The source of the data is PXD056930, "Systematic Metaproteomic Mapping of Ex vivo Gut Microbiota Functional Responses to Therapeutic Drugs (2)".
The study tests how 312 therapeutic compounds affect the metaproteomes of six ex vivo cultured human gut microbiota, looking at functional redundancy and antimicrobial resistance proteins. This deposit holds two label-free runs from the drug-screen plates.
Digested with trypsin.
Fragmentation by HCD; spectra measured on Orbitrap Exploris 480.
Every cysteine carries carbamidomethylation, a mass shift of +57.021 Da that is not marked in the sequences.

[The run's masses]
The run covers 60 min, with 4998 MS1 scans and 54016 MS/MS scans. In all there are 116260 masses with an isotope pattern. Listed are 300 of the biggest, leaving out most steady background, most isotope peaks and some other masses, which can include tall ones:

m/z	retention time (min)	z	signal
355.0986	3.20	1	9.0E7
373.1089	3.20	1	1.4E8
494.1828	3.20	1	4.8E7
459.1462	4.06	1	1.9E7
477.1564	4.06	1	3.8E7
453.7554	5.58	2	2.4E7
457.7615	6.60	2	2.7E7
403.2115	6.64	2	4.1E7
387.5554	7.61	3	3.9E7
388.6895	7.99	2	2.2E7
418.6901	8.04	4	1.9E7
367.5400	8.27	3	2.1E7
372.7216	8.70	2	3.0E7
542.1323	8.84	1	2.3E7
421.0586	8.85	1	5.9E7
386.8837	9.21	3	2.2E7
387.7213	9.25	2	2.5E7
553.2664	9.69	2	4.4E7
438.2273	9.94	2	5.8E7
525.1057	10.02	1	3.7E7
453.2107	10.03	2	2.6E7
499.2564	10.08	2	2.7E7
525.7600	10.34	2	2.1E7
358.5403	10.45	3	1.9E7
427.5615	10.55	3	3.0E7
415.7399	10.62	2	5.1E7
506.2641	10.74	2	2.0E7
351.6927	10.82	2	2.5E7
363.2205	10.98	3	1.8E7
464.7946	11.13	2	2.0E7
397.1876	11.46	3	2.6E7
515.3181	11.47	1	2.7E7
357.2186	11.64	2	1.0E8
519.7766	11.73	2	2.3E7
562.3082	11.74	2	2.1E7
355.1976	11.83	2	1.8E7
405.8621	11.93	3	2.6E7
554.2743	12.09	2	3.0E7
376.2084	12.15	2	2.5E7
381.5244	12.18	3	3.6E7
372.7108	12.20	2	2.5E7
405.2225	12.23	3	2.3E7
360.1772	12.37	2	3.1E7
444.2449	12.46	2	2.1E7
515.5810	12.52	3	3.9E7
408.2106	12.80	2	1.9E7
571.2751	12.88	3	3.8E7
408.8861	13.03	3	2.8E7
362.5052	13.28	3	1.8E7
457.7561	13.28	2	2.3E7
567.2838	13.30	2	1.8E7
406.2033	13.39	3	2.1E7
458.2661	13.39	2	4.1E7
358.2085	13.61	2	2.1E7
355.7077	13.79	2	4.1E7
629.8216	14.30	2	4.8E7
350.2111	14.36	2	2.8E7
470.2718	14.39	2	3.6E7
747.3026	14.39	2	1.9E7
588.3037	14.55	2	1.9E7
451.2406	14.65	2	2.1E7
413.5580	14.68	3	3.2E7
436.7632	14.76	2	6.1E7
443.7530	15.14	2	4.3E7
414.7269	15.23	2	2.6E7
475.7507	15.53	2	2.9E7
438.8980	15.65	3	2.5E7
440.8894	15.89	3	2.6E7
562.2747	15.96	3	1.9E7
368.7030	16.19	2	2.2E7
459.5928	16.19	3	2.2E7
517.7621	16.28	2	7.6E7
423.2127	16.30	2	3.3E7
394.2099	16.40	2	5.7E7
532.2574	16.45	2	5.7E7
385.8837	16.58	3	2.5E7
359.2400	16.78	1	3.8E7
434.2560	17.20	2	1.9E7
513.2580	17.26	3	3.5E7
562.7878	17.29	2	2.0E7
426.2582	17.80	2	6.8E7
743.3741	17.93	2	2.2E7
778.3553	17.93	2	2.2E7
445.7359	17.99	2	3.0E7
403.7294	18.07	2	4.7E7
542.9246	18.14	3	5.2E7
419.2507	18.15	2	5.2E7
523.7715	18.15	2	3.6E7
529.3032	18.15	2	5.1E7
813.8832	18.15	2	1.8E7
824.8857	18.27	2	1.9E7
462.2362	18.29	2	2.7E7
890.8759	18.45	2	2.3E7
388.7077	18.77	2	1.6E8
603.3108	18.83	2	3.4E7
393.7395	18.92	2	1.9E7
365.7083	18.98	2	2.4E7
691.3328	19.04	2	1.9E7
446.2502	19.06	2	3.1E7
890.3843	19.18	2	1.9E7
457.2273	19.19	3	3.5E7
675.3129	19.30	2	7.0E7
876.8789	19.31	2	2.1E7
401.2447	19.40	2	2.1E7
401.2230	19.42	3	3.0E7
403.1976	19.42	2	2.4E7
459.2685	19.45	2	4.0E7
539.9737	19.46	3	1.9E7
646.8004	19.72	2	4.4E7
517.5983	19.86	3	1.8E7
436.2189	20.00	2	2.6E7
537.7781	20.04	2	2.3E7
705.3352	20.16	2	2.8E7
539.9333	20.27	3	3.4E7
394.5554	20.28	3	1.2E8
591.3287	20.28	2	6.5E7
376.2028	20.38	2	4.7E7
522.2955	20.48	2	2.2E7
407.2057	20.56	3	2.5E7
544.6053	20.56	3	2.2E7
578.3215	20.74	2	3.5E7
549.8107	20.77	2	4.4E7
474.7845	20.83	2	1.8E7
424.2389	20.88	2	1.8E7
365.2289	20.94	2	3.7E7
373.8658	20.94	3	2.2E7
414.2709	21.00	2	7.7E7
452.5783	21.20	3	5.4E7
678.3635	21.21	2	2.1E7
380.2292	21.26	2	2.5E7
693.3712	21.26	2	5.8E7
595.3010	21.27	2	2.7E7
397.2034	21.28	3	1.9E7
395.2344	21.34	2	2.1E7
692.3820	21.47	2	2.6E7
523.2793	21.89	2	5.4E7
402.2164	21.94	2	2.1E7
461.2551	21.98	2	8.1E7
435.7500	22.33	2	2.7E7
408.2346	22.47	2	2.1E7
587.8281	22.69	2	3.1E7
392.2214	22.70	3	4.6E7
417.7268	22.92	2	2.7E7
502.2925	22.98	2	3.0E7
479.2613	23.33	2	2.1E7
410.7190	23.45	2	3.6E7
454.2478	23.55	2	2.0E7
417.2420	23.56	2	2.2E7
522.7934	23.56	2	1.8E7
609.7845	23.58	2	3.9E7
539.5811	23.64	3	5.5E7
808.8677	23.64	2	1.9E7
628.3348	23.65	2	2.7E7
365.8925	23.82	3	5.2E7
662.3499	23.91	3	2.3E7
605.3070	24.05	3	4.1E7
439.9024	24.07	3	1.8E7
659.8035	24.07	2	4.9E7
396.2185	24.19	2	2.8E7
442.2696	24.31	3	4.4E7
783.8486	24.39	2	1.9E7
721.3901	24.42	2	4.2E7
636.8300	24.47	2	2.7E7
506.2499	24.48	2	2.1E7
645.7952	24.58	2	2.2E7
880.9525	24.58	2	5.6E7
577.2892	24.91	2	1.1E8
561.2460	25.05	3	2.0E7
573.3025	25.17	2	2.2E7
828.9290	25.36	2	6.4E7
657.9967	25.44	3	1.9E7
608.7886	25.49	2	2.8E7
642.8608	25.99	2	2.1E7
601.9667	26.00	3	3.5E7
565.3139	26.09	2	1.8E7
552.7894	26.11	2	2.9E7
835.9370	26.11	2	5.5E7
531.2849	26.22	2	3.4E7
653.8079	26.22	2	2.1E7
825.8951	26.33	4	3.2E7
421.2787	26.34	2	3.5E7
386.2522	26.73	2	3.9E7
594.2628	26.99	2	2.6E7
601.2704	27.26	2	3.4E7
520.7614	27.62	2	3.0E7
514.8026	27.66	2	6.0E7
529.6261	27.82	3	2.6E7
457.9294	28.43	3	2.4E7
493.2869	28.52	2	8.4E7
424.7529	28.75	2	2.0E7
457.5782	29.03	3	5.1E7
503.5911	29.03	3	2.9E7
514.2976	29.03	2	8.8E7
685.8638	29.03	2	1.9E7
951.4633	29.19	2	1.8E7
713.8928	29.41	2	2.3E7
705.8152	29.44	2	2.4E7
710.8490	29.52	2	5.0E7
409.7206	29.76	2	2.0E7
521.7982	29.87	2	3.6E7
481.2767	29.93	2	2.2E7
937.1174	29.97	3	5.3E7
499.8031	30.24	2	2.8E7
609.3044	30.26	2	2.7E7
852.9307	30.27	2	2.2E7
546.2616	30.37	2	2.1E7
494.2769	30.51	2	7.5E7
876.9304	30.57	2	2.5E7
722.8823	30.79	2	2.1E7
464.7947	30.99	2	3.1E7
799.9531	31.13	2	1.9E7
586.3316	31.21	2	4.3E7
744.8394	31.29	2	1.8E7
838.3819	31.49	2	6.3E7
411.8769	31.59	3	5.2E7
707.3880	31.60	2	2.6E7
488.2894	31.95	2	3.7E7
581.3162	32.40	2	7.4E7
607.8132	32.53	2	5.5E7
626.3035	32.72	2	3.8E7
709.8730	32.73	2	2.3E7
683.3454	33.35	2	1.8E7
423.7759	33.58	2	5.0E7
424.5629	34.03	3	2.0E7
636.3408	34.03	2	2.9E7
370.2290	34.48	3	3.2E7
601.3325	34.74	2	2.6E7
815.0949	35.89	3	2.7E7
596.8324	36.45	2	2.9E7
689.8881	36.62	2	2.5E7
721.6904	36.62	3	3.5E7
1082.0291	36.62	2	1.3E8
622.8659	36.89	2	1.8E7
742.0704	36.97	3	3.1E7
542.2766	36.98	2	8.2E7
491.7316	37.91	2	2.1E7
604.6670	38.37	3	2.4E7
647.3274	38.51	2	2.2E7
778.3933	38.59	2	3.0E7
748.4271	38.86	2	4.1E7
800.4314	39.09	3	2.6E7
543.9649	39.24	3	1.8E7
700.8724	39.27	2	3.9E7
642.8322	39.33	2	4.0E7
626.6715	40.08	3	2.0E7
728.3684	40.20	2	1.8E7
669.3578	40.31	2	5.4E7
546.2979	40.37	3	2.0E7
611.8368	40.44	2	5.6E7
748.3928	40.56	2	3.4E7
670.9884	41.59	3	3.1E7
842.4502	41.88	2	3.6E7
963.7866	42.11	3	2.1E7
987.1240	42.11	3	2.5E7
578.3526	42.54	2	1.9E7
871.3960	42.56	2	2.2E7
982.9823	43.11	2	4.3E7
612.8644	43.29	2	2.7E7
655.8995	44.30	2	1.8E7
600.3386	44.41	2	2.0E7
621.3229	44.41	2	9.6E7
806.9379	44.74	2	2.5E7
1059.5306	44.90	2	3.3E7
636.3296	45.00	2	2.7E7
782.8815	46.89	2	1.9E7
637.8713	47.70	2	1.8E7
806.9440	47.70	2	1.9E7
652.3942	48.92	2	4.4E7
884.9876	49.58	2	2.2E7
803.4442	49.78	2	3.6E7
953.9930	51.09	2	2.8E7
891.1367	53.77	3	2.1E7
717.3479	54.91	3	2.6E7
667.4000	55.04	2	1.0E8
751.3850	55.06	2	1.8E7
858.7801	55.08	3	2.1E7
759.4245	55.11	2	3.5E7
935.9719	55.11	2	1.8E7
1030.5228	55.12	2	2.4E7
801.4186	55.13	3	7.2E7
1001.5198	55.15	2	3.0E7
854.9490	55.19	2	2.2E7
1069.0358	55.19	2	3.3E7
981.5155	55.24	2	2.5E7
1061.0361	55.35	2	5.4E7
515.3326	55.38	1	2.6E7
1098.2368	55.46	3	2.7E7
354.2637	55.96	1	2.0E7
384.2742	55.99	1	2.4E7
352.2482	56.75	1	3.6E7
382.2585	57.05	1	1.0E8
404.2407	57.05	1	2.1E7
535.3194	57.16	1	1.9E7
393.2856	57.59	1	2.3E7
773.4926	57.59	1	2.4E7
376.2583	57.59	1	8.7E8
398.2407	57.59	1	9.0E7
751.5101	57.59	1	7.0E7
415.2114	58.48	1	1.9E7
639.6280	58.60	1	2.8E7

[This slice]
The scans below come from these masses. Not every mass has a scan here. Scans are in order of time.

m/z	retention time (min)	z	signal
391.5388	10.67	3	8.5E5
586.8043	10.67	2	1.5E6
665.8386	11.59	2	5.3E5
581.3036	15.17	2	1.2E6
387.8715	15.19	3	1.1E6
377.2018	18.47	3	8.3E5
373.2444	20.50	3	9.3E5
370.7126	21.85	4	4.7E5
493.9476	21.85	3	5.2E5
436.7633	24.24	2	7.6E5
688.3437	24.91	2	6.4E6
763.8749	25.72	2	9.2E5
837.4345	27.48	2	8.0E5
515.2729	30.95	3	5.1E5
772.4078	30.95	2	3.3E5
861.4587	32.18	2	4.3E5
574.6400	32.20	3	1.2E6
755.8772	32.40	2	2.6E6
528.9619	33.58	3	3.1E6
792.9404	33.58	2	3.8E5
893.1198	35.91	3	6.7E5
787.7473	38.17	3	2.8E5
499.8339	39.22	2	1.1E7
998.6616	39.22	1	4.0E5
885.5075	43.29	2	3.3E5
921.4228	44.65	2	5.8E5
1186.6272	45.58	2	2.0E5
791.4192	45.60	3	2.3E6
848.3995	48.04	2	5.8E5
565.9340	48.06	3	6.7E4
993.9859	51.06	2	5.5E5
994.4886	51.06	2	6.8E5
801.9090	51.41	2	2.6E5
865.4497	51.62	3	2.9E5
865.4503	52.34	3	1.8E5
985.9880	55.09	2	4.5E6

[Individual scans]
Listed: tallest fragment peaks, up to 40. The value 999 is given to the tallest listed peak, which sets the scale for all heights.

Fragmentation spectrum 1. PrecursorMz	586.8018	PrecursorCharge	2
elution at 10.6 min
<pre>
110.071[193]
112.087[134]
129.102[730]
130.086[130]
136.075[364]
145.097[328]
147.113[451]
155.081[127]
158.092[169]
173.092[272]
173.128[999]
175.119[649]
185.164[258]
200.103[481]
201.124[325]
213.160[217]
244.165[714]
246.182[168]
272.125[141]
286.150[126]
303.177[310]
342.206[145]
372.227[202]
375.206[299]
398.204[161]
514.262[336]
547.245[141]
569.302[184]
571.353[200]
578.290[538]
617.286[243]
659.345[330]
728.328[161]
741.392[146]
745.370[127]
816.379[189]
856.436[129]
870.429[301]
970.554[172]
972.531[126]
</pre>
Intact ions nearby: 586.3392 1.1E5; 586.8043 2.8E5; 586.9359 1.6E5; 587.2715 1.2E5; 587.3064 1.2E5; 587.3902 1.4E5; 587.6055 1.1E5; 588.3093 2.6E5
Fragment assignments:
112.087: imm(R-NH3)
158.092: y1-NH3
175.119: y1
286.150: y2-NH3
303.177: y2
514.262: b4
578.290: precursor-NH3(2+)
659.345: y6
741.392: b7
870.429: b8
Interpretation: RLEDAGVEQR
Confidence in the match: strong

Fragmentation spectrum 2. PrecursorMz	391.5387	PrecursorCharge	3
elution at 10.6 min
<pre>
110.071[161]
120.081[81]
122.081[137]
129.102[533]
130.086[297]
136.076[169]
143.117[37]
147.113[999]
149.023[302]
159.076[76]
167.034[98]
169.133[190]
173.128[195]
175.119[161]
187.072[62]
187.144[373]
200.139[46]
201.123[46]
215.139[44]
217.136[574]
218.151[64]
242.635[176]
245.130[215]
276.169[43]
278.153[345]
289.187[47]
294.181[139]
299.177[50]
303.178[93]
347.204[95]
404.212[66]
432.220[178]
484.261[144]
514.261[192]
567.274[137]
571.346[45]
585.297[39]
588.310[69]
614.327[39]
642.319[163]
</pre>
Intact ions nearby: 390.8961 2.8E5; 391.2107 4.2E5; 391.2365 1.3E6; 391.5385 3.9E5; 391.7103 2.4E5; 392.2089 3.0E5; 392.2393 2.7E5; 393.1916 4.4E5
Same neutral mass as scan 1, in a different charge state and at about the same time. The peaks in common include that scan's b4, y1 and y2.
Fragment assignments:
175.119: y1
303.178: y2
432.220: y3
514.261: b4
585.297: b5
588.310: y5
614.327: a6
642.319: b6
Interpretation: RLEDAGVEQR
Confidence in the match: strong

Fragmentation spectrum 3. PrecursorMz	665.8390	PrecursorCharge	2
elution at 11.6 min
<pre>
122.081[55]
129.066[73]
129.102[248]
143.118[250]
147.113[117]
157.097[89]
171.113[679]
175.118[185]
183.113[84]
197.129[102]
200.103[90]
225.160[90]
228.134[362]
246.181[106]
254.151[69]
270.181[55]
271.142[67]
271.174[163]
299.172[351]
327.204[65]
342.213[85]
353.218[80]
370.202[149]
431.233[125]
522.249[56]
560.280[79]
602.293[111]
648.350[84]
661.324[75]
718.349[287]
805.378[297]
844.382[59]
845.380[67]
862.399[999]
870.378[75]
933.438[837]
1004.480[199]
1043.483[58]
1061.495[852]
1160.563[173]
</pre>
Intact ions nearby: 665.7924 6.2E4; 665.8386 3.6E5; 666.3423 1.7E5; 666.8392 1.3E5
Fragment assignments:
129.066: int(GA)
129.102: int(VG-CO)
143.118: a2
157.097: int(VG)
171.113: b2
175.118: y1
200.103: int(GAA)
228.134: int(AVG)
270.181: b3
299.172: int(AVGA)
327.204: b4
431.233: y4
522.249: y12-H2O(2+)
560.280: y5
661.324: y6
718.349: y7
805.378: y8
844.382: y9-H2O
845.380: y9-NH3
862.399: y9
933.438: y10
1004.480: y11
1043.483: y12-H2O
1061.495: y12
1160.563: y13
Interpretation: VAVGAAGSGTEANAR
Confidence in the match: very strong

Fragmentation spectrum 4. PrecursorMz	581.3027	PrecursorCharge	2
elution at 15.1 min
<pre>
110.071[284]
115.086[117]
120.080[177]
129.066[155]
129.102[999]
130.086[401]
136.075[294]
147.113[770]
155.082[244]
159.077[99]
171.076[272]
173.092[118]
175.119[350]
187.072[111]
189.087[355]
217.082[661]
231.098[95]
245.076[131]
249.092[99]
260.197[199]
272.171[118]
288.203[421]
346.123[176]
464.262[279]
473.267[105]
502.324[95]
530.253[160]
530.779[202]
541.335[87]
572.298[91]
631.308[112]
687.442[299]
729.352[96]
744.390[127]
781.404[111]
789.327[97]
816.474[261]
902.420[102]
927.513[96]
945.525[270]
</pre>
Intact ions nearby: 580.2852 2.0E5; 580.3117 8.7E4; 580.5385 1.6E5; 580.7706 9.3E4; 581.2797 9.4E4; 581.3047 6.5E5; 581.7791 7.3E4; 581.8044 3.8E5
Fragment assignments:
129.102: y1-H2O
130.086: y1-NH3
147.113: y1
159.077: int(EG-CO)
187.072: int(EG)
189.087: a2
217.082: b2
245.076: int(DE)
260.197: y2
346.123: b3
464.262: y8-H2O(2+)
473.267: y8(2+)
502.324: y4
530.779: y9(2+)
572.298: precursor-H2O(2+)
687.442: y6
789.327: b7
816.474: y7
902.420: b8
927.513: y8-H2O
945.525: y8
Interpretation: TDEEGKELLK
Confidence in the match: very strong

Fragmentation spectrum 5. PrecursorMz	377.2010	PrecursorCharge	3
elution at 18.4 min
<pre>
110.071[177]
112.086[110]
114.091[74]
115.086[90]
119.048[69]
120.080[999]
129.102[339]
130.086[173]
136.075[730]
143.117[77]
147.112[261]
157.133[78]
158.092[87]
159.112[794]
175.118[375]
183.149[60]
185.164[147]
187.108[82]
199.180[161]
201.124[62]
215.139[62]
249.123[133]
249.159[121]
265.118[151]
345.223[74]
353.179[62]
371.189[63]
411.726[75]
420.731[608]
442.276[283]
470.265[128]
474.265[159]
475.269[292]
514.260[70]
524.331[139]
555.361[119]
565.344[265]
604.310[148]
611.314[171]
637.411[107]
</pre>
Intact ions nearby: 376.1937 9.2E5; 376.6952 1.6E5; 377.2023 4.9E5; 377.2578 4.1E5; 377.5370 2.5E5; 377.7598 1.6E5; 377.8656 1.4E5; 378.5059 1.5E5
Fragment assignments:
110.071: imm(H)
129.102: y1-H2O
130.086: y1-NH3
136.075: imm(Y)
147.112: y1
199.180: a2
249.123: y4-NH3(2+)
514.260: y4
611.314: y5
Interpretation: LLYEPETHK
Confidence in the match: weak

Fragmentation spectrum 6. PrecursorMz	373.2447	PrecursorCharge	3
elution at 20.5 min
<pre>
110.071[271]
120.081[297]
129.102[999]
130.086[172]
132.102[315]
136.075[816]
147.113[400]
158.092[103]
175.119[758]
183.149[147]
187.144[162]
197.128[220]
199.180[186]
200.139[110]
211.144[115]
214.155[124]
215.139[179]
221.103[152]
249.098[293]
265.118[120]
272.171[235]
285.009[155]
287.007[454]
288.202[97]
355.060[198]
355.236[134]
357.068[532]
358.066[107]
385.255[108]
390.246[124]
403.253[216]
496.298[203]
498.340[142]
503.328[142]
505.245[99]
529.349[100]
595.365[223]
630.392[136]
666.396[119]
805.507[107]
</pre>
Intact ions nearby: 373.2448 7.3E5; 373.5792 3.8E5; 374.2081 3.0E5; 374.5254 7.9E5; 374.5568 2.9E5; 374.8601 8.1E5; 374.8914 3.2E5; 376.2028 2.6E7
Fragment assignments:
110.071: imm(H)
158.092: y1-NH3
175.119: y1
197.128: b4-NH3(2+)
288.202: y2
403.253: y7(2+)
496.298: y4
595.365: y5
805.507: y7
Interpretation: IKAPIVHALR
Confidence in the match: weak
Could also be: LKAPIVHALR (weak)
These differ only by I and L, which have the same mass.

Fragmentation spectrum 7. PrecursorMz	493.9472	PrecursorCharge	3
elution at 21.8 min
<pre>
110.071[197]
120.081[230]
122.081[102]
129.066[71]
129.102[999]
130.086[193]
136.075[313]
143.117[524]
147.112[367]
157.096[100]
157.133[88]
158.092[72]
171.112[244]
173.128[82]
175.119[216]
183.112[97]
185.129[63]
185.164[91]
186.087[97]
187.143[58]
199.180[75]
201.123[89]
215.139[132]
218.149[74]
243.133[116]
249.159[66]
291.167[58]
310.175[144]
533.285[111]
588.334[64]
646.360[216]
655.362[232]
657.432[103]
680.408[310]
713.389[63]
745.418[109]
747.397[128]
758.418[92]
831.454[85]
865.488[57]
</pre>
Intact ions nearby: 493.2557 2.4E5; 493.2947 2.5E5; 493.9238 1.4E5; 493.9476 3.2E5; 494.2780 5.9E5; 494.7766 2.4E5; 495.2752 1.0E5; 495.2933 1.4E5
Fragment assignments:
110.071: imm(H)
129.102: y1-H2O
130.086: y1-NH3
143.117: a2
147.112: y1
171.112: b2
291.167: y3
588.334: y6
646.360: y12-H2O(2+)
655.362: y12(2+)
Interpretation: AVTDVLRHPTVGSK
Confidence in the match: strong

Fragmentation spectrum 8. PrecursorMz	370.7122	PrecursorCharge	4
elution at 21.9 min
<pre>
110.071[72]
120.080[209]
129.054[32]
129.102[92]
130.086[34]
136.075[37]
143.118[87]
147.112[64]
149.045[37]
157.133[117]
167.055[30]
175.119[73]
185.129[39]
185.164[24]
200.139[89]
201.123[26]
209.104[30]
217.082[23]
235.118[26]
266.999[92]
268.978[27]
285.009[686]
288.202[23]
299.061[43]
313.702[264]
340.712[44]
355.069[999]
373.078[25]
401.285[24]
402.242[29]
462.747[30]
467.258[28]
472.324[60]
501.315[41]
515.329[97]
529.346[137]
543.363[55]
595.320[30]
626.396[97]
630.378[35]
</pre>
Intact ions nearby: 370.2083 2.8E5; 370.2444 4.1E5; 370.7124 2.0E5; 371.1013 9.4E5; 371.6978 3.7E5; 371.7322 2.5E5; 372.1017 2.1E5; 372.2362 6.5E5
Fragment assignments:
110.071: imm(H)
129.102: y1-H2O
130.086: y1-NH3
143.118: a2
147.112: y1
Interpretation: AVTDVLRHPTVGSK
Confidence in the match: weak

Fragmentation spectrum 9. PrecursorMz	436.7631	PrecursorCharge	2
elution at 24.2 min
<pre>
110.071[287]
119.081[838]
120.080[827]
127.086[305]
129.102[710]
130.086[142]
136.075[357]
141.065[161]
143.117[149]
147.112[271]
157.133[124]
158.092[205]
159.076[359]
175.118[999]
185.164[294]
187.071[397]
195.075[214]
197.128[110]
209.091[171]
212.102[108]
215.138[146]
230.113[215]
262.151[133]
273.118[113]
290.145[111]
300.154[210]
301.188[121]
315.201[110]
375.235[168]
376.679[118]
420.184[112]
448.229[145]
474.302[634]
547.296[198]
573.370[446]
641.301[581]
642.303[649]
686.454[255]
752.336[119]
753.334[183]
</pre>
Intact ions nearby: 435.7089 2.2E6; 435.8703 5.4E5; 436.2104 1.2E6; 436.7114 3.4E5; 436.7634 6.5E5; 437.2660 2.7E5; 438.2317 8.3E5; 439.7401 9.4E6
Fragment assignments:
158.092: y1-NH3
159.076: a2
175.118: y1
187.071: b2
262.151: y2
300.154: b3
375.235: y3
474.302: y4
573.370: y5
686.454: y6
Interpretation: GELVVISR
Confidence in the match: strong

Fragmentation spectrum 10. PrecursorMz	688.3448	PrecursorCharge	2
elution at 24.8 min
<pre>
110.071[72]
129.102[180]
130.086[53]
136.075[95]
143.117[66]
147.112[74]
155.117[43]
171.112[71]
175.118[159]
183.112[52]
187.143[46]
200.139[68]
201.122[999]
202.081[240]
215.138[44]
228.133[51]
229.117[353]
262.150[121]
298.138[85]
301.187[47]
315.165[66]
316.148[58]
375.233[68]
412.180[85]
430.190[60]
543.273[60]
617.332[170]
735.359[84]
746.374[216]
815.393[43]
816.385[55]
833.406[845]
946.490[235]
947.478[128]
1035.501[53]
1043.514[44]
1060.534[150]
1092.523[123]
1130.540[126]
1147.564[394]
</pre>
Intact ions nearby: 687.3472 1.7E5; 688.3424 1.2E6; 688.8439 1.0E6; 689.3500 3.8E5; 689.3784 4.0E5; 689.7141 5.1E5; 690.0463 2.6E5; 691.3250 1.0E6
Fragment assignments:
175.118: y1
200.139: int(NL-CO)
201.122: a2
202.081: int(SN)
228.133: int(NL)
229.117: b2
262.150: y2
298.138: b3-H2O
315.165: int(ISN)
316.148: b3
375.233: y3
412.180: b4-H2O
430.190: b4
543.273: b5
617.332: y5
746.374: y6
815.393: y7-H2O
816.385: y7-NH3
833.406: y7
946.490: y8
1043.514: y9-NH3
1060.534: y9
1130.540: y10-NH3
1147.564: y10
Interpretation: DISNLSENQLSR
Confidence in the match: very strong

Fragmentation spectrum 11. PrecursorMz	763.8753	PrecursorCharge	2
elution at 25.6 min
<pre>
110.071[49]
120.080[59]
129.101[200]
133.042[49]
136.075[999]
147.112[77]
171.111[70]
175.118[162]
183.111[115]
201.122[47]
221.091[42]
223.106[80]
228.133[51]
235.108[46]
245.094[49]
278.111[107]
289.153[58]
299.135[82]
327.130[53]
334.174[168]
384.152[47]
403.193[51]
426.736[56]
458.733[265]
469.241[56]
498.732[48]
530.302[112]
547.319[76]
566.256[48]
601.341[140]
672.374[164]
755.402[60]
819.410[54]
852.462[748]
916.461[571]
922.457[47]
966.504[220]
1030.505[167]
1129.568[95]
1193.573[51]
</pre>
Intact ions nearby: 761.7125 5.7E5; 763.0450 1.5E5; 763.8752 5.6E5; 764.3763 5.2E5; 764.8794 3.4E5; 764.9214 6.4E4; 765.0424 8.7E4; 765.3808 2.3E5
Fragment assignments:
136.075: imm(Y)
171.111: b2
175.118: y1
221.091: int(GY)
245.094: int(PM(ox))
278.111: int(YN)
299.135: int(YY-CO)
327.130: int(YY)
334.174: b3
384.152: int(GYY)
426.736: y9-CH4SO(2+)
458.733: y9(2+)
530.302: y5
601.341: y6
672.374: y7
819.410: y8
852.462: y9-CH4SO
916.461: y9
966.504: y10-CH4SO
1030.505: y10
1129.568: y11-CH4SO
1193.573: y11
Interpretation: IGYYNPM(ox)AAGQAVR
Confidence in the match: very strong

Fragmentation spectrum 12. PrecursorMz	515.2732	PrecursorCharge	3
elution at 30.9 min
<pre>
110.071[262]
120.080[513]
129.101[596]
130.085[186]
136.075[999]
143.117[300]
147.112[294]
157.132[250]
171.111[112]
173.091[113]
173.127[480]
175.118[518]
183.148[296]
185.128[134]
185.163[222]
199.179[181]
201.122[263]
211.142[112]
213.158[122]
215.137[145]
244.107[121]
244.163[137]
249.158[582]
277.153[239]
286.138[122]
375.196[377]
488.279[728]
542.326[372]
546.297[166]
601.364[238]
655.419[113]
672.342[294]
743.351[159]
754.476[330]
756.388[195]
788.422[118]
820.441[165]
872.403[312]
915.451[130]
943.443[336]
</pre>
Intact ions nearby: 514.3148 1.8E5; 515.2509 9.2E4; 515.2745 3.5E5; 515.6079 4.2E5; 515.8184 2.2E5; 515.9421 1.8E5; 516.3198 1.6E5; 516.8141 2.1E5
Fragment assignments:
173.127: a2
175.118: y1
201.122: b2
375.196: y3
488.279: y4
601.364: y5
672.342: y12(2+)
872.403: b8
915.451: a9
943.443: b9
Interpretation: SLGREEAEAIIAER
Confidence in the match: very strong

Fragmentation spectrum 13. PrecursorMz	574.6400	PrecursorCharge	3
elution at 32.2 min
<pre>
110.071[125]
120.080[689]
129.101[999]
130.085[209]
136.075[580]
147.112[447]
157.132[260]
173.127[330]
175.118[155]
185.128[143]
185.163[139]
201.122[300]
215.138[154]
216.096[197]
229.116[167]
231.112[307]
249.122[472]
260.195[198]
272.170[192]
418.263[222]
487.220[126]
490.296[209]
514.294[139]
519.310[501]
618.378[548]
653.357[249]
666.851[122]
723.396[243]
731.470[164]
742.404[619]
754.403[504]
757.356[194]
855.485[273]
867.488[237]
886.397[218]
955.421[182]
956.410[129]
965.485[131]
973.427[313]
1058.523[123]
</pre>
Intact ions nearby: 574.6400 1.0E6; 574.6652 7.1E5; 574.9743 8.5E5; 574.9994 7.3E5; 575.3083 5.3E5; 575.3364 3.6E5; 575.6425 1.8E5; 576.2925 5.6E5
Fragment assignments:
120.080: imm(F)
129.101: y1-H2O
130.085: y1-NH3
147.112: y1
201.122: y4-NH3(2+)
215.138: int(TI)
229.116: int(LD)
249.122: a2
260.195: y2
418.263: y4
487.220: b4-H2O
519.310: y5
618.378: y6
666.851: y12(2+)
723.396: y13(2+)
757.356: b6-H2O
886.397: b7-H2O
973.427: b8-H2O
Interpretation: EFLDRNESIVTGTIK
Confidence in the match: very strong
Probable second peptide in the scan: KVSQALDILTYTNKK, charge 3, m/z 574.66; its peaks: y4 490.296, b5 514.294, y5 653.357, b7 742.404, y6 754.403, b8 855.485, y7 867.488

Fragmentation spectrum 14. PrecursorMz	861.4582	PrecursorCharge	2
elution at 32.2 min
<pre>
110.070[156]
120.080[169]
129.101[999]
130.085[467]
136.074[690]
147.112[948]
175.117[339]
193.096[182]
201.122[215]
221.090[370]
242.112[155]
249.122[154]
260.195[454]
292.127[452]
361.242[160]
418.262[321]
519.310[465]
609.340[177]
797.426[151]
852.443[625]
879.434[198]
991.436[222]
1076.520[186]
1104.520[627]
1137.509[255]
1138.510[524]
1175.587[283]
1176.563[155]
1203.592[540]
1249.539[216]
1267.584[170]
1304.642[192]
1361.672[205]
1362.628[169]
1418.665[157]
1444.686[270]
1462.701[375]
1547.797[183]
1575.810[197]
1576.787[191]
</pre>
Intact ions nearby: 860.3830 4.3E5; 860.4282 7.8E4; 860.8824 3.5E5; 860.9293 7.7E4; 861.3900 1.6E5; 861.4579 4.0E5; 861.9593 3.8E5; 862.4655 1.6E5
Same neutral mass as scan 13, in a different charge state and at about the same time. The peaks in common include scan 13's y1, y2, y4 and y5.
Fragment assignments:
120.080: imm(F)
129.101: y1-H2O
130.085: y1-NH3
147.112: y1
201.122: int(SI)
249.122: a2
260.195: y2
361.242: y3
418.262: y4
519.310: y5
609.340: y11(2+)
852.443: precursor-H2O(2+)
991.436: b8
1104.520: b9
1203.592: b10
1304.642: b11
1361.672: b12
1444.686: b13-H2O
1462.701: b13
Interpretation: EFLDRNESIVTGTIK
Confidence in the match: very strong

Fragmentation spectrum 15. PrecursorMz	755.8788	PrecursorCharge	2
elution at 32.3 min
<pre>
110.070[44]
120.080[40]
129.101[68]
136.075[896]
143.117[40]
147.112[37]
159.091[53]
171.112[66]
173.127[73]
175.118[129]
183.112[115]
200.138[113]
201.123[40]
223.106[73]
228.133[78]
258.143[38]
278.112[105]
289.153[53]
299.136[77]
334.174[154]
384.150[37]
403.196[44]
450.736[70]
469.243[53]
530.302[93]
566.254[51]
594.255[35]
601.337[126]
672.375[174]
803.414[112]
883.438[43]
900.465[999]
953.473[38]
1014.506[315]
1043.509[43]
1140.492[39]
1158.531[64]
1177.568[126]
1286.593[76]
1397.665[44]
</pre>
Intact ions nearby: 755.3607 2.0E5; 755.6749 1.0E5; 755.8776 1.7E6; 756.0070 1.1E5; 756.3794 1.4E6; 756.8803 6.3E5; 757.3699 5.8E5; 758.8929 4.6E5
Against scan 11, this peptide measures about 15.99 Da lighter. Shared peaks include that scan's b2, b3, y1, y5, y6 and y7. Shifted by that mass, divided by the ion's charge: that scan's y8 to 803.414, y9 to 900.465, y9(2+) to 450.736, y10 to 1014.506, y11 to 1177.568.
Fragment assignments:
136.075: imm(Y)
143.117: a2
171.112: b2
175.118: y1
278.112: int(YN)
334.174: b3
384.150: int(GYY)
450.736: y9(2+)
530.302: y5
594.255: b5-NH3
601.337: y6
672.375: y7
803.414: y8
883.438: y9-NH3
900.465: y9
1014.506: y10
1177.568: y11
1397.665: y13
Interpretation: IGYYNPMAAGQAVR
Confidence in the match: very strong

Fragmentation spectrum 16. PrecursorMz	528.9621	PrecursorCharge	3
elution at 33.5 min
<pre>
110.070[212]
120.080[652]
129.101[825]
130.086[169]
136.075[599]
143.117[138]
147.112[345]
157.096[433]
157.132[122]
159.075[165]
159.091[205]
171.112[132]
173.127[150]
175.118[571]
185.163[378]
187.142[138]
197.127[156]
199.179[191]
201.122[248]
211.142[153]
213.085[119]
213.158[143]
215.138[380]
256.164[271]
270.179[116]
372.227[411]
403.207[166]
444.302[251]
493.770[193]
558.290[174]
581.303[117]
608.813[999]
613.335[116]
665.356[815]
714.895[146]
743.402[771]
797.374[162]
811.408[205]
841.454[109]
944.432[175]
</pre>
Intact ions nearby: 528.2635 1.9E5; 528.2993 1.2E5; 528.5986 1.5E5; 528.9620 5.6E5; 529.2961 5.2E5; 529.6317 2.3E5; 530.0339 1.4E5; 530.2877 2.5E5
Fragment assignments:
129.101: a2
157.096: b2
175.118: y1
185.163: int(VI-CO)
187.142: int(IT-CO)
197.127: int(IT-H2O)
213.158: int(VI)
215.138: int(IT)
256.164: b3
270.179: int(GVI)
372.227: y6(2+)
444.302: y3
493.770: y8(2+)
558.290: y9(2+)
608.813: y10(2+)
613.335: y5-NH3
665.356: y11(2+)
714.895: y12(2+)
743.402: y13(2+)
841.454: y7-NH3
Interpretation: VGVITEQDLADIRR
Confidence in the match: very strong

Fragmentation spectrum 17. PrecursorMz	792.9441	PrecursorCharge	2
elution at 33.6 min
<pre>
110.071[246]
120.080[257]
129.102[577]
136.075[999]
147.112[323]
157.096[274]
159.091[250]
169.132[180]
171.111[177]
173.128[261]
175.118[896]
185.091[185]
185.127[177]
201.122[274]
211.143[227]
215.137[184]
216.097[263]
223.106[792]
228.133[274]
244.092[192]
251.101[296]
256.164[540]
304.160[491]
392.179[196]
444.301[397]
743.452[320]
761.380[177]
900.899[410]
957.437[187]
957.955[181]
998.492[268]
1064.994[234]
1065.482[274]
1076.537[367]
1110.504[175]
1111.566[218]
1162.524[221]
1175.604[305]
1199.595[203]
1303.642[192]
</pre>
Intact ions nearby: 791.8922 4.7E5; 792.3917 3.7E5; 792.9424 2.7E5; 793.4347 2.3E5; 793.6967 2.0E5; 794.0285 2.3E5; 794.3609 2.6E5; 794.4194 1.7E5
Same neutral mass as scan 16, at another charge and at about the same time. Shared peaks include scan 16's b2, b3, y1 and y3.
Fragment assignments:
129.102: a2
157.096: b2
175.118: y1
256.164: b3
444.301: y3
743.452: y6
1199.595: y10-NH3
Interpretation: VGVITEQDLADIRR
Confidence in the match: strong

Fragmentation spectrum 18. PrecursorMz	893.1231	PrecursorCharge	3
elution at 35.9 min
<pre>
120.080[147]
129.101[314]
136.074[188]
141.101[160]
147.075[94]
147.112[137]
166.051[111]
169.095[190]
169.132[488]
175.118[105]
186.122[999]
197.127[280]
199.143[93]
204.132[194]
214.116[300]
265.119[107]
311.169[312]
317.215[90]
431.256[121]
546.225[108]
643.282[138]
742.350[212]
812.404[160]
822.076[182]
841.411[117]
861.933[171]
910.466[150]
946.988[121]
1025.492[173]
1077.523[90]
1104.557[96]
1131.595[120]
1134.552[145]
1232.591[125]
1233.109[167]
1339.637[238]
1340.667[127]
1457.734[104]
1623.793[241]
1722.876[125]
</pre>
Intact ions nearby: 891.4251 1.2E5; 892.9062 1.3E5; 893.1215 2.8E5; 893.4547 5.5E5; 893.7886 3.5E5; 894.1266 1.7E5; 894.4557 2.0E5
Fragment assignments:
129.101: y1-H2O
147.112: y1
169.132: int(VP-CO)
186.122: a2
197.127: int(VP)
199.143: int(VV)
204.132: y2
214.116: b2
311.169: b3
317.215: y3
431.256: y4
643.282: int(PVNCTA)
812.404: y15(2+)
822.076: y23(3+)
861.933: y16(2+)
910.466: y8
946.988: y18(2+)
1025.492: y9
1077.523: y20(2+)
1134.552: y21(2+)
1339.637: y12
1623.793: y15
1722.876: y16
Interpretation: NVPVNCTAVVGQVSNIDHENVNLGK
Confidence in the match: strong

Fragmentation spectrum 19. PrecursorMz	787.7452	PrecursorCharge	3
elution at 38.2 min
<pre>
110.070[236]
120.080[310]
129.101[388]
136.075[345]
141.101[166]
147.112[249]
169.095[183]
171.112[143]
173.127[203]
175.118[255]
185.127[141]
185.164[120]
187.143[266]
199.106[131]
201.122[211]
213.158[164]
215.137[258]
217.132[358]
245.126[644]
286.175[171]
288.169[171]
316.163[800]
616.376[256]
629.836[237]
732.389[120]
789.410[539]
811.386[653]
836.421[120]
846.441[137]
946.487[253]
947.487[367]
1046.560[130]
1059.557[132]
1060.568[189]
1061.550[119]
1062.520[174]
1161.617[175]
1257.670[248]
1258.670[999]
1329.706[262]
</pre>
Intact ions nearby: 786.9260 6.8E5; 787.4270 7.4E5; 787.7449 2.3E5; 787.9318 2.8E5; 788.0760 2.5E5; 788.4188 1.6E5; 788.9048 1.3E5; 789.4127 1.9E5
Fragment assignments:
110.070: imm(H)
129.101: y1-H2O
147.112: y1
811.386: b7
1046.560: y9
Interpretation: (pyro)-QLSLDRDPHGNVQVSLIETEK
Confidence in the match: weak

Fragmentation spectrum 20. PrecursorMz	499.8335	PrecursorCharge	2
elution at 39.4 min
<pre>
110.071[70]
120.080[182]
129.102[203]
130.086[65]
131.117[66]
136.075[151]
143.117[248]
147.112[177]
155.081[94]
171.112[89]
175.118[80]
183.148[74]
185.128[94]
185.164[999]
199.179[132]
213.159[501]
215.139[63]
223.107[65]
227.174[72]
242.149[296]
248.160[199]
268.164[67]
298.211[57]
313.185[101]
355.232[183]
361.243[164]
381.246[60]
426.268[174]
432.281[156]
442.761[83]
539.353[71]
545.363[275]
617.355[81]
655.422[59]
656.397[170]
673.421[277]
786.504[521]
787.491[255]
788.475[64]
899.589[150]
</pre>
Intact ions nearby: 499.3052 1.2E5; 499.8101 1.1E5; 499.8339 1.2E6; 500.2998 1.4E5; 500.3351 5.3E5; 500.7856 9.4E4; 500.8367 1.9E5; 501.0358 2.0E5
Fragment assignments:
129.102: y1-H2O
130.086: y1-NH3
147.112: y1
185.128: int(LA)
185.164: a2
199.179: int(LL-CO)
213.159: b2
215.139: int(LT)
227.174: int(LL)
248.160: y2
298.211: int(LAL)
355.232: int(LLQ)
361.243: y3
432.281: y4
545.363: y5
656.397: y6-NH3
673.421: y6
786.504: y7
899.589: y8
Interpretation: VLLQLALTK
Confidence in the match: very strong
Probable second peptide in the scan: AVAALLETVKGEVAK, charge 3, m/z 500.30; its peaks: b2 171.112, b3 242.149, b4 313.185, b5 426.268, b6 539.353

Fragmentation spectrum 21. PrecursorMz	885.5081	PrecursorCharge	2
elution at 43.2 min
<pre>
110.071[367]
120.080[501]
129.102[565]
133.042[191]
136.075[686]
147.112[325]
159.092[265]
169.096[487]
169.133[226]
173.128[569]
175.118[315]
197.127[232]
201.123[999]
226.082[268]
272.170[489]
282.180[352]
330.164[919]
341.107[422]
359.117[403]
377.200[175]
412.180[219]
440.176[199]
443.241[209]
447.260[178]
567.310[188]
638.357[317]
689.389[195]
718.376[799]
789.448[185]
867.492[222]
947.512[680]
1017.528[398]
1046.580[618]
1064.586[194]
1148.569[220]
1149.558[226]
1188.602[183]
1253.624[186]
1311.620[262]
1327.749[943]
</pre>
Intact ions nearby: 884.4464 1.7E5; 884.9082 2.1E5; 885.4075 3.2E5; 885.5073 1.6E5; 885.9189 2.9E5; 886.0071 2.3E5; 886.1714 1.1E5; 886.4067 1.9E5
Fragment assignments:
129.102: y1-H2O
147.112: y1
173.128: a2
201.123: b2
282.180: int(LPA)
330.164: b3
789.448: y8
947.512: y10
1046.580: y11
1327.749: y14
Interpretation: SLELPAIVGTGSVTAQVK
Confidence in the match: strong
Probable second peptide in the scan: ENDVYMGEIPLMTEK, charge 2, m/z 884.91; its peaks: b3 359.117, y3 377.200, y6 718.376, y9 1017.528, y10 1148.569, y11 1311.620

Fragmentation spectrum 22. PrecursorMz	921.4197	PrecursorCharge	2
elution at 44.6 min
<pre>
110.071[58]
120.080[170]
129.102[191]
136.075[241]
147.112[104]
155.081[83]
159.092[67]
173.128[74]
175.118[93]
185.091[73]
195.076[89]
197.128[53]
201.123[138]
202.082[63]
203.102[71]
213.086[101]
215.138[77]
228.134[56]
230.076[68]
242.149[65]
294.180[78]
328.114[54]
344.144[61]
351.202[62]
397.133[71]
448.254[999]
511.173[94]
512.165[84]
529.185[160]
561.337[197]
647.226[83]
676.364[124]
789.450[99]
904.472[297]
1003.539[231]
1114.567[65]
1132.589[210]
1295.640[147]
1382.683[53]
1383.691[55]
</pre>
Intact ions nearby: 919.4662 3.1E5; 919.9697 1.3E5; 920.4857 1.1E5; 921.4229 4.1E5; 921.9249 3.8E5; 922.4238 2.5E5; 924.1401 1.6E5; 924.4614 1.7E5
Fragment assignments:
120.080: imm(F)
129.102: y1-H2O
136.075: imm(Y)
147.112: y1
155.081: int(PG)
202.082: int(NS)
203.102: a2
213.086: b2-H2O
230.076: int(DN)
294.180: y2
328.114: b3-H2O
344.144: int(EVD)
351.202: y3
448.254: y4
529.185: b5-H2O
561.337: y5
676.364: y6
789.450: y7
904.472: y8
1003.539: y9
1114.567: y10-H2O
1132.589: y10
1295.640: y11
1382.683: y12
1383.691: y12 isotope
Interpretation: ETDNSYEVDIDLPGFK
Confidence in the match: strong

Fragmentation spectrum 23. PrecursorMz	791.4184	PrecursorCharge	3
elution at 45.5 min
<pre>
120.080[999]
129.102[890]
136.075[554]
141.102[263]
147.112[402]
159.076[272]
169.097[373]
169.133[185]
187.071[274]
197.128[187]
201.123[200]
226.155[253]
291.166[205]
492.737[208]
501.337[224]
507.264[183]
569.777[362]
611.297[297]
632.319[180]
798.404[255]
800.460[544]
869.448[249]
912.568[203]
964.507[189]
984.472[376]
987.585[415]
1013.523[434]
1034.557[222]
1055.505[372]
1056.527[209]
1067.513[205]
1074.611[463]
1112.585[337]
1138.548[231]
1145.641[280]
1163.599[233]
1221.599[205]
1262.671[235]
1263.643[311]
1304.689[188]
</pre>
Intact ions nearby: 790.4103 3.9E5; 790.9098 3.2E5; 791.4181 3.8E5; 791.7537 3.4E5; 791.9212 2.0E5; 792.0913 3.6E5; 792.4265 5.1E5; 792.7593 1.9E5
Fragment assignments:
129.102: y1-H2O
147.112: y1
159.076: a2
187.071: b2
492.737: b9(2+)
501.337: y5
569.777: b11-H2O(2+)
798.404: b7
869.448: b8
984.472: b9
987.585: y10
1055.505: b10
1074.611: y11
1138.548: b11-H2O
1145.641: y12
Interpretation: DALDRLNADATAASGTTNLGALLK
Confidence in the match: strong
Probable second peptide in the scan: VKDDLQELAVVESFPTKIEGR, charge 3, m/z 791.76; its peaks: y7 800.460, y9 1034.557, y10 1163.599, y11 1262.671

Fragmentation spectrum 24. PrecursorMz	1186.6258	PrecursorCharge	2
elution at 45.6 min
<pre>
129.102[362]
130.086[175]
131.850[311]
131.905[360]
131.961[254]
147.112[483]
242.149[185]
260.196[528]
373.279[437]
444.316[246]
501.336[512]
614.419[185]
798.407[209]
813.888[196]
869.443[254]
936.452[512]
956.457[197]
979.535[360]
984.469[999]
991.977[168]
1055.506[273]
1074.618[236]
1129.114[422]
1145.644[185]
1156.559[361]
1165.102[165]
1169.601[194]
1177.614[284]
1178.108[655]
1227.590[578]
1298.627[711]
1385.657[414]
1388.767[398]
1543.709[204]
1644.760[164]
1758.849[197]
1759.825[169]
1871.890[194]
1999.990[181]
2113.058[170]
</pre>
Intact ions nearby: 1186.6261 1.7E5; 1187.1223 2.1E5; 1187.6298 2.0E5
Same neutral mass as scan 23, in a different charge state and at about the same time. The peaks in common include scan 23's b7, b8, b9, b10, y1, y5, y11 and y12.
Fragment assignments:
129.102: y1-H2O
130.086: y1-NH3
147.112: y1
242.149: int(LGA)
260.196: y2
373.279: y3
444.316: y4
501.336: y5
614.419: y6
798.407: b7
813.888: b17-H2O(2+)
869.443: b8
936.452: b19(2+)
956.457: b20-NH3(2+)
979.535: y20(2+)
984.469: b9
991.977: b21-NH3(2+)
1055.506: b10
1074.618: y11
1129.114: y23(2+)
1145.644: y12
1156.559: b11
1177.614: precursor-H2O(2+)
1178.108: precursor-NH3(2+)
1227.590: b12
1298.627: b13
1385.657: b14
1388.767: y15
1644.760: b17
1871.890: b19
2113.058: b22
Interpretation: DALDRLNADATAASGTTNLGALLK
Confidence in the match: very strong

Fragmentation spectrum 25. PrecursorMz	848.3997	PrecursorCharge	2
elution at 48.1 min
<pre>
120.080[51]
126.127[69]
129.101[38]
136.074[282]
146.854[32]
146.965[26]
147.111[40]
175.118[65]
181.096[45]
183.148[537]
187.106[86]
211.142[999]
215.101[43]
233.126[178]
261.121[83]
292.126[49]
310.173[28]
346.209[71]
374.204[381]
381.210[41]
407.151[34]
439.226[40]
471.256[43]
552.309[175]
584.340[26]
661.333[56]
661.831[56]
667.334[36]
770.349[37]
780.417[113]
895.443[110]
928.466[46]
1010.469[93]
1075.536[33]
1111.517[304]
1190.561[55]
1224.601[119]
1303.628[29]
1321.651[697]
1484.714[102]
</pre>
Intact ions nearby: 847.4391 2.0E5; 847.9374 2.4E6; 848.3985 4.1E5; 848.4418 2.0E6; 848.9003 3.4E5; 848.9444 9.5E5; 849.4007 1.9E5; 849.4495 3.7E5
Fragment assignments:
120.080: imm(F)
129.101: y1-H2O
136.074: imm(Y)
147.111: y1
187.106: a2
215.101: b2
310.173: y2
381.210: y3
928.466: y8
1075.536: y9
1190.561: y10
Interpretation: DVYQDFGFTEIAYK
Confidence in the match: strong

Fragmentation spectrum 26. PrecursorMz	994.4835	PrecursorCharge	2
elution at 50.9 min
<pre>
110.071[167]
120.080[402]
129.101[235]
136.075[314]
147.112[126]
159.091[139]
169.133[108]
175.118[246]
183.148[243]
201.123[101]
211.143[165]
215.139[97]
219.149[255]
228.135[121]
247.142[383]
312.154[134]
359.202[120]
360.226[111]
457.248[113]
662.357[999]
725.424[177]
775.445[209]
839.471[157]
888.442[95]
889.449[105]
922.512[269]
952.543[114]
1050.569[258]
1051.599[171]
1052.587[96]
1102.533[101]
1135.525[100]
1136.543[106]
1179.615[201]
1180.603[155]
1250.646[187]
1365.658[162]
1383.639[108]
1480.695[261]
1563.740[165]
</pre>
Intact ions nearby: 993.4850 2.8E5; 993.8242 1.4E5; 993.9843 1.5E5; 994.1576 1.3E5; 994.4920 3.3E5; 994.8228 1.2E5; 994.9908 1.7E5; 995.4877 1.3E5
Fragment assignments:
120.080: imm(F)
136.075: imm(Y)
175.118: y1
183.148: int(LP-CO)
211.143: int(LP)
219.149: a2
247.142: b2
360.226: b3
662.357: y5
775.445: y6
922.512: y7
1050.569: y8
1179.615: y9
1250.646: y10
1365.658: y11
1480.695: y12
1563.740: y13-CH4SO
Interpretation: VFIM(ox)DDAEQFLPNYLR with an M+1 precursor
Confidence in the match: very strong

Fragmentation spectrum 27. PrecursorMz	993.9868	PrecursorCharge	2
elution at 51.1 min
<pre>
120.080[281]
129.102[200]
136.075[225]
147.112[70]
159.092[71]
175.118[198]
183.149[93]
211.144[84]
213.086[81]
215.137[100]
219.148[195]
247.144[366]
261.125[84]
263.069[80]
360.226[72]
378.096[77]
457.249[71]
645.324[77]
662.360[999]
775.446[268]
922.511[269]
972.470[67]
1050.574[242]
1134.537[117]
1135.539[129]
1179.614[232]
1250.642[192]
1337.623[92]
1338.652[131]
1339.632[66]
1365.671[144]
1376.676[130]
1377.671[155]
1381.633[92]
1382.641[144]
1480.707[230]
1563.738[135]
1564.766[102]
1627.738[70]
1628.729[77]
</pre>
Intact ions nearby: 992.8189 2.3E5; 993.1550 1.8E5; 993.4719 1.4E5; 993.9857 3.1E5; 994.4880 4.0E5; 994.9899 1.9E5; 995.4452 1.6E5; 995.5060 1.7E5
Fragment assignments:
120.080: imm(F)
136.075: imm(Y)
175.118: y1
183.149: int(LP-CO)
211.144: int(LP)
219.148: a2
247.144: b2
261.125: int(IM(ox))
263.069: int(M(ox)D)
360.226: b3
378.096: int(M(ox)DD)
662.360: y5
775.446: y6
922.511: y7
1050.574: y8
1179.614: y9
1250.642: y10
1365.671: y11
1480.707: y12
1563.738: y13-CH4SO
1627.738: y13
1628.729: y13 isotope
Interpretation: VFIM(ox)DDAEQFLPNYLR
Confidence in the match: very strong

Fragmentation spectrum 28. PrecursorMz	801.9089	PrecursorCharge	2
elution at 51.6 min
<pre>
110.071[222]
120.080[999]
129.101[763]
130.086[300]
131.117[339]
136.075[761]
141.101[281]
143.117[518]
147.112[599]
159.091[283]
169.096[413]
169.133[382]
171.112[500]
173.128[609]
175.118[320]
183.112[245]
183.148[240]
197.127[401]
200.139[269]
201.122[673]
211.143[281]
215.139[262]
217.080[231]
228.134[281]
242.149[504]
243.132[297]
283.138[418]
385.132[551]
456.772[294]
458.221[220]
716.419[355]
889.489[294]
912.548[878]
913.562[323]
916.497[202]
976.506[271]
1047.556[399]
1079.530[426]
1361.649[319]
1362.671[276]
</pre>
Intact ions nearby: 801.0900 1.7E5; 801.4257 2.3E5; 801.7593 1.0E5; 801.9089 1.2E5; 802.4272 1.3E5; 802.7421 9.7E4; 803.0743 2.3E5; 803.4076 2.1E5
Fragment assignments:
120.080: imm(F)
129.101: y1-H2O
130.086: y1-NH3
147.112: y1
159.091: imm(W)
242.149: b2
283.138: int(PAN)
1079.530: y9
1361.649: y12
Interpretation: LQPANPFTWASGWK
Confidence in the match: weak

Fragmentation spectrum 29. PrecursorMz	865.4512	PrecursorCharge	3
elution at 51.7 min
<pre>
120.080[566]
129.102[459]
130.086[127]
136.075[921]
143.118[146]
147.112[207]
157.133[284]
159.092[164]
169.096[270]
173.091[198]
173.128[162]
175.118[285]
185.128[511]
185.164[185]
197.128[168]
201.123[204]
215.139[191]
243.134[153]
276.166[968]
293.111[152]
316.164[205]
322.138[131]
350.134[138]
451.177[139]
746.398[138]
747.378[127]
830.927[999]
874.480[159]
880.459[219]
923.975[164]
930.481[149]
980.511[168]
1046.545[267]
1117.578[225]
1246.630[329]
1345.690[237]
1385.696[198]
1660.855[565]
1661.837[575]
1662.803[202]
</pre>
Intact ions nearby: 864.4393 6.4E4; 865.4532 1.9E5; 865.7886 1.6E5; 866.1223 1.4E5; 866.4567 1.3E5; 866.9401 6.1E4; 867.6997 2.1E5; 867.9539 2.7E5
Fragment assignments:
120.080: imm(F)
136.075: imm(Y)
157.133: a2
169.096: int(PA)
173.091: int(AT)
173.128: int(LS-CO)
175.118: y1
185.128: b2
197.128: int(VP)
201.123: int(LS)
215.139: int(EL-CO)
243.134: int(EL)
276.166: y2
293.111: int(YE)
316.164: int(PAF)
322.138: int(TGY)
350.134: int(GYE)
451.177: int(TGYE)
746.398: y6
830.927: y15(2+)
880.459: y16(2+)
923.975: y17(2+)
980.511: y18(2+)
1046.545: y9
1117.578: y10
1246.630: y11
1345.690: y12
1660.855: y15
Interpretation: IATGYELSVPAFVEAGDKIEIDTR
Confidence in the match: very strong

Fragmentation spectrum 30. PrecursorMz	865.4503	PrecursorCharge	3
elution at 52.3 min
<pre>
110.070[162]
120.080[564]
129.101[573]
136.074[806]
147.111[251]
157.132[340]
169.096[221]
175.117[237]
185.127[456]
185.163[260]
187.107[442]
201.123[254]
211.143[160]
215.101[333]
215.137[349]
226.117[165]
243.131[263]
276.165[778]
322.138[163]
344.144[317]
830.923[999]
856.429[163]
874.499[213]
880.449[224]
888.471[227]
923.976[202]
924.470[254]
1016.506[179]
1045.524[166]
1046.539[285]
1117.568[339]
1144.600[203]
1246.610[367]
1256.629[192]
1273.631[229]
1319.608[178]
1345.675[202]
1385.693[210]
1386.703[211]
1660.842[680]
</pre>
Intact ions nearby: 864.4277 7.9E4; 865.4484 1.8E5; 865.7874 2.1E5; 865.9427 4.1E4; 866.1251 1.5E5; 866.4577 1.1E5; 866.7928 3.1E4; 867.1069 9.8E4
The same precursor as scan 29. The peaks in common include scan 29's y9, y10, y11, y12, y15, y15(2+), y16(2+) and y17(2+).
Fragment assignments:
120.080: imm(F)
136.074: imm(Y)
157.132: a2
169.096: int(PA)
175.117: y1
185.127: b2
187.107: int(SV)
201.123: int(LS)
215.137: int(EL-CO)
243.131: int(EL)
276.165: y2
322.138: int(TGY)
830.923: y15(2+)
874.499: y7
880.449: y16(2+)
923.976: y17(2+)
924.470: y17(2+) isotope
1046.539: y9
1117.568: y10
1246.610: y11
1345.675: y12
1660.842: y15
Interpretation: IATGYELSVPAFVEAGDKIEIDTR
Confidence in the match: strong

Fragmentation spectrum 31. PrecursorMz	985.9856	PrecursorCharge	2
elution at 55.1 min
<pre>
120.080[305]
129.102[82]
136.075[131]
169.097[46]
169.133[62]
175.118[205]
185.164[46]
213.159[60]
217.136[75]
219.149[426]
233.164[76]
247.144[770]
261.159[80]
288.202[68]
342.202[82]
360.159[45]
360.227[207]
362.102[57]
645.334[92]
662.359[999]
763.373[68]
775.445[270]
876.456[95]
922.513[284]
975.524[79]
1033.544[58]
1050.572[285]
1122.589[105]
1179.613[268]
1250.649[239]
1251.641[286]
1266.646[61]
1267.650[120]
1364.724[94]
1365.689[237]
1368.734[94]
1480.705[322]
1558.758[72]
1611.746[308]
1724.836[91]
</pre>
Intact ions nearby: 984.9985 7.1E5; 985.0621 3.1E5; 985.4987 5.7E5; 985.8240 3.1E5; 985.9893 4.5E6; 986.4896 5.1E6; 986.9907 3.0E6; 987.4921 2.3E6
Compared with scan 27, the neutral mass is about 16.00 Da lighter. The peaks in common include that scan's y5, y6, y7, y8, y9, y10, y11 and y12. Shifted by that mass: scan 27's y13 to 1611.746.
Fragment assignments:
120.080: imm(F)
136.075: imm(Y)
175.118: y1
219.149: a2
233.164: int(FI-CO)
247.144: b2
261.159: int(FI)
288.202: y2
360.159: int(IMD)
360.227: b3
362.102: int(MDD)
645.334: y5-NH3
662.359: y5
775.445: y6
922.513: y7
1033.544: y8-NH3
1050.572: y8
1179.613: y9
1250.649: y10
1251.641: y10 isotope
1365.689: y11
1480.705: y12
1611.746: y13
1724.836: y14
Interpretation: VFIMDDAEQFLPNYLR
Confidence in the match: very strong

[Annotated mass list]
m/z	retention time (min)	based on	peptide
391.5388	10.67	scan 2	RLEDAGVEQR
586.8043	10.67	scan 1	RLEDAGVEQR
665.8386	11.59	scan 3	VAVGAAGSGTEANAR
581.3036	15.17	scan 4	TDEEGKELLK
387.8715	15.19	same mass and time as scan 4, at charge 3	TDEEGKELLK
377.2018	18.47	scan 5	LLYEPETHK (uncertain)
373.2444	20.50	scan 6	IKAPIVHALR (I or L uncertain)
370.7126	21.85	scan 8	AVTDVLRHPTVGSK (uncertain)
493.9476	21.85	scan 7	AVTDVLRHPTVGSK
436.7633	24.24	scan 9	GELVVISR
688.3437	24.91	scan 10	DISNLSENQLSR
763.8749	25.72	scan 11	IGYYNPM(ox)AAGQAVR
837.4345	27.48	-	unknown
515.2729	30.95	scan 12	SLGREEAEAIIAER
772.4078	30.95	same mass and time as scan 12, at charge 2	SLGREEAEAIIAER
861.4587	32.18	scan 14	EFLDRNESIVTGTIK
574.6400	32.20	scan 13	EFLDRNESIVTGTIK
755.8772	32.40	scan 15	IGYYNPMAAGQAVR
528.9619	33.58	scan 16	VGVITEQDLADIRR
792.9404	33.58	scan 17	VGVITEQDLADIRR
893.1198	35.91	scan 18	NVPVNCTAVVGQVSNIDHENVNLGK
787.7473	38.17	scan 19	(pyro)-QLSLDRDPHGNVQVSLIETEK (uncertain)
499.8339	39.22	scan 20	VLLQLALTK
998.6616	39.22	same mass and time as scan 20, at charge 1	VLLQLALTK
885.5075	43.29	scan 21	SLELPAIVGTGSVTAQVK
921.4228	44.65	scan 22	ETDNSYEVDIDLPGFK
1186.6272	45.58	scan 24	DALDRLNADATAASGTTNLGALLK
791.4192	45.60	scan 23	DALDRLNADATAASGTTNLGALLK
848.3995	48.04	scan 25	DVYQDFGFTEIAYK
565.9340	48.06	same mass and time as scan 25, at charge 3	DVYQDFGFTEIAYK
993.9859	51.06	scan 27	VFIM(ox)DDAEQFLPNYLR
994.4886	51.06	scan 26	VFIM(ox)DDAEQFLPNYLR with an M+1 precursor
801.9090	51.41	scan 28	LQPANPFTWASGWK (uncertain)
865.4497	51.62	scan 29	IATGYELSVPAFVEAGDKIEIDTR
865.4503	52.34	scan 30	IATGYELSVPAFVEAGDKIEIDTR
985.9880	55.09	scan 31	VFIMDDAEQFLPNYLR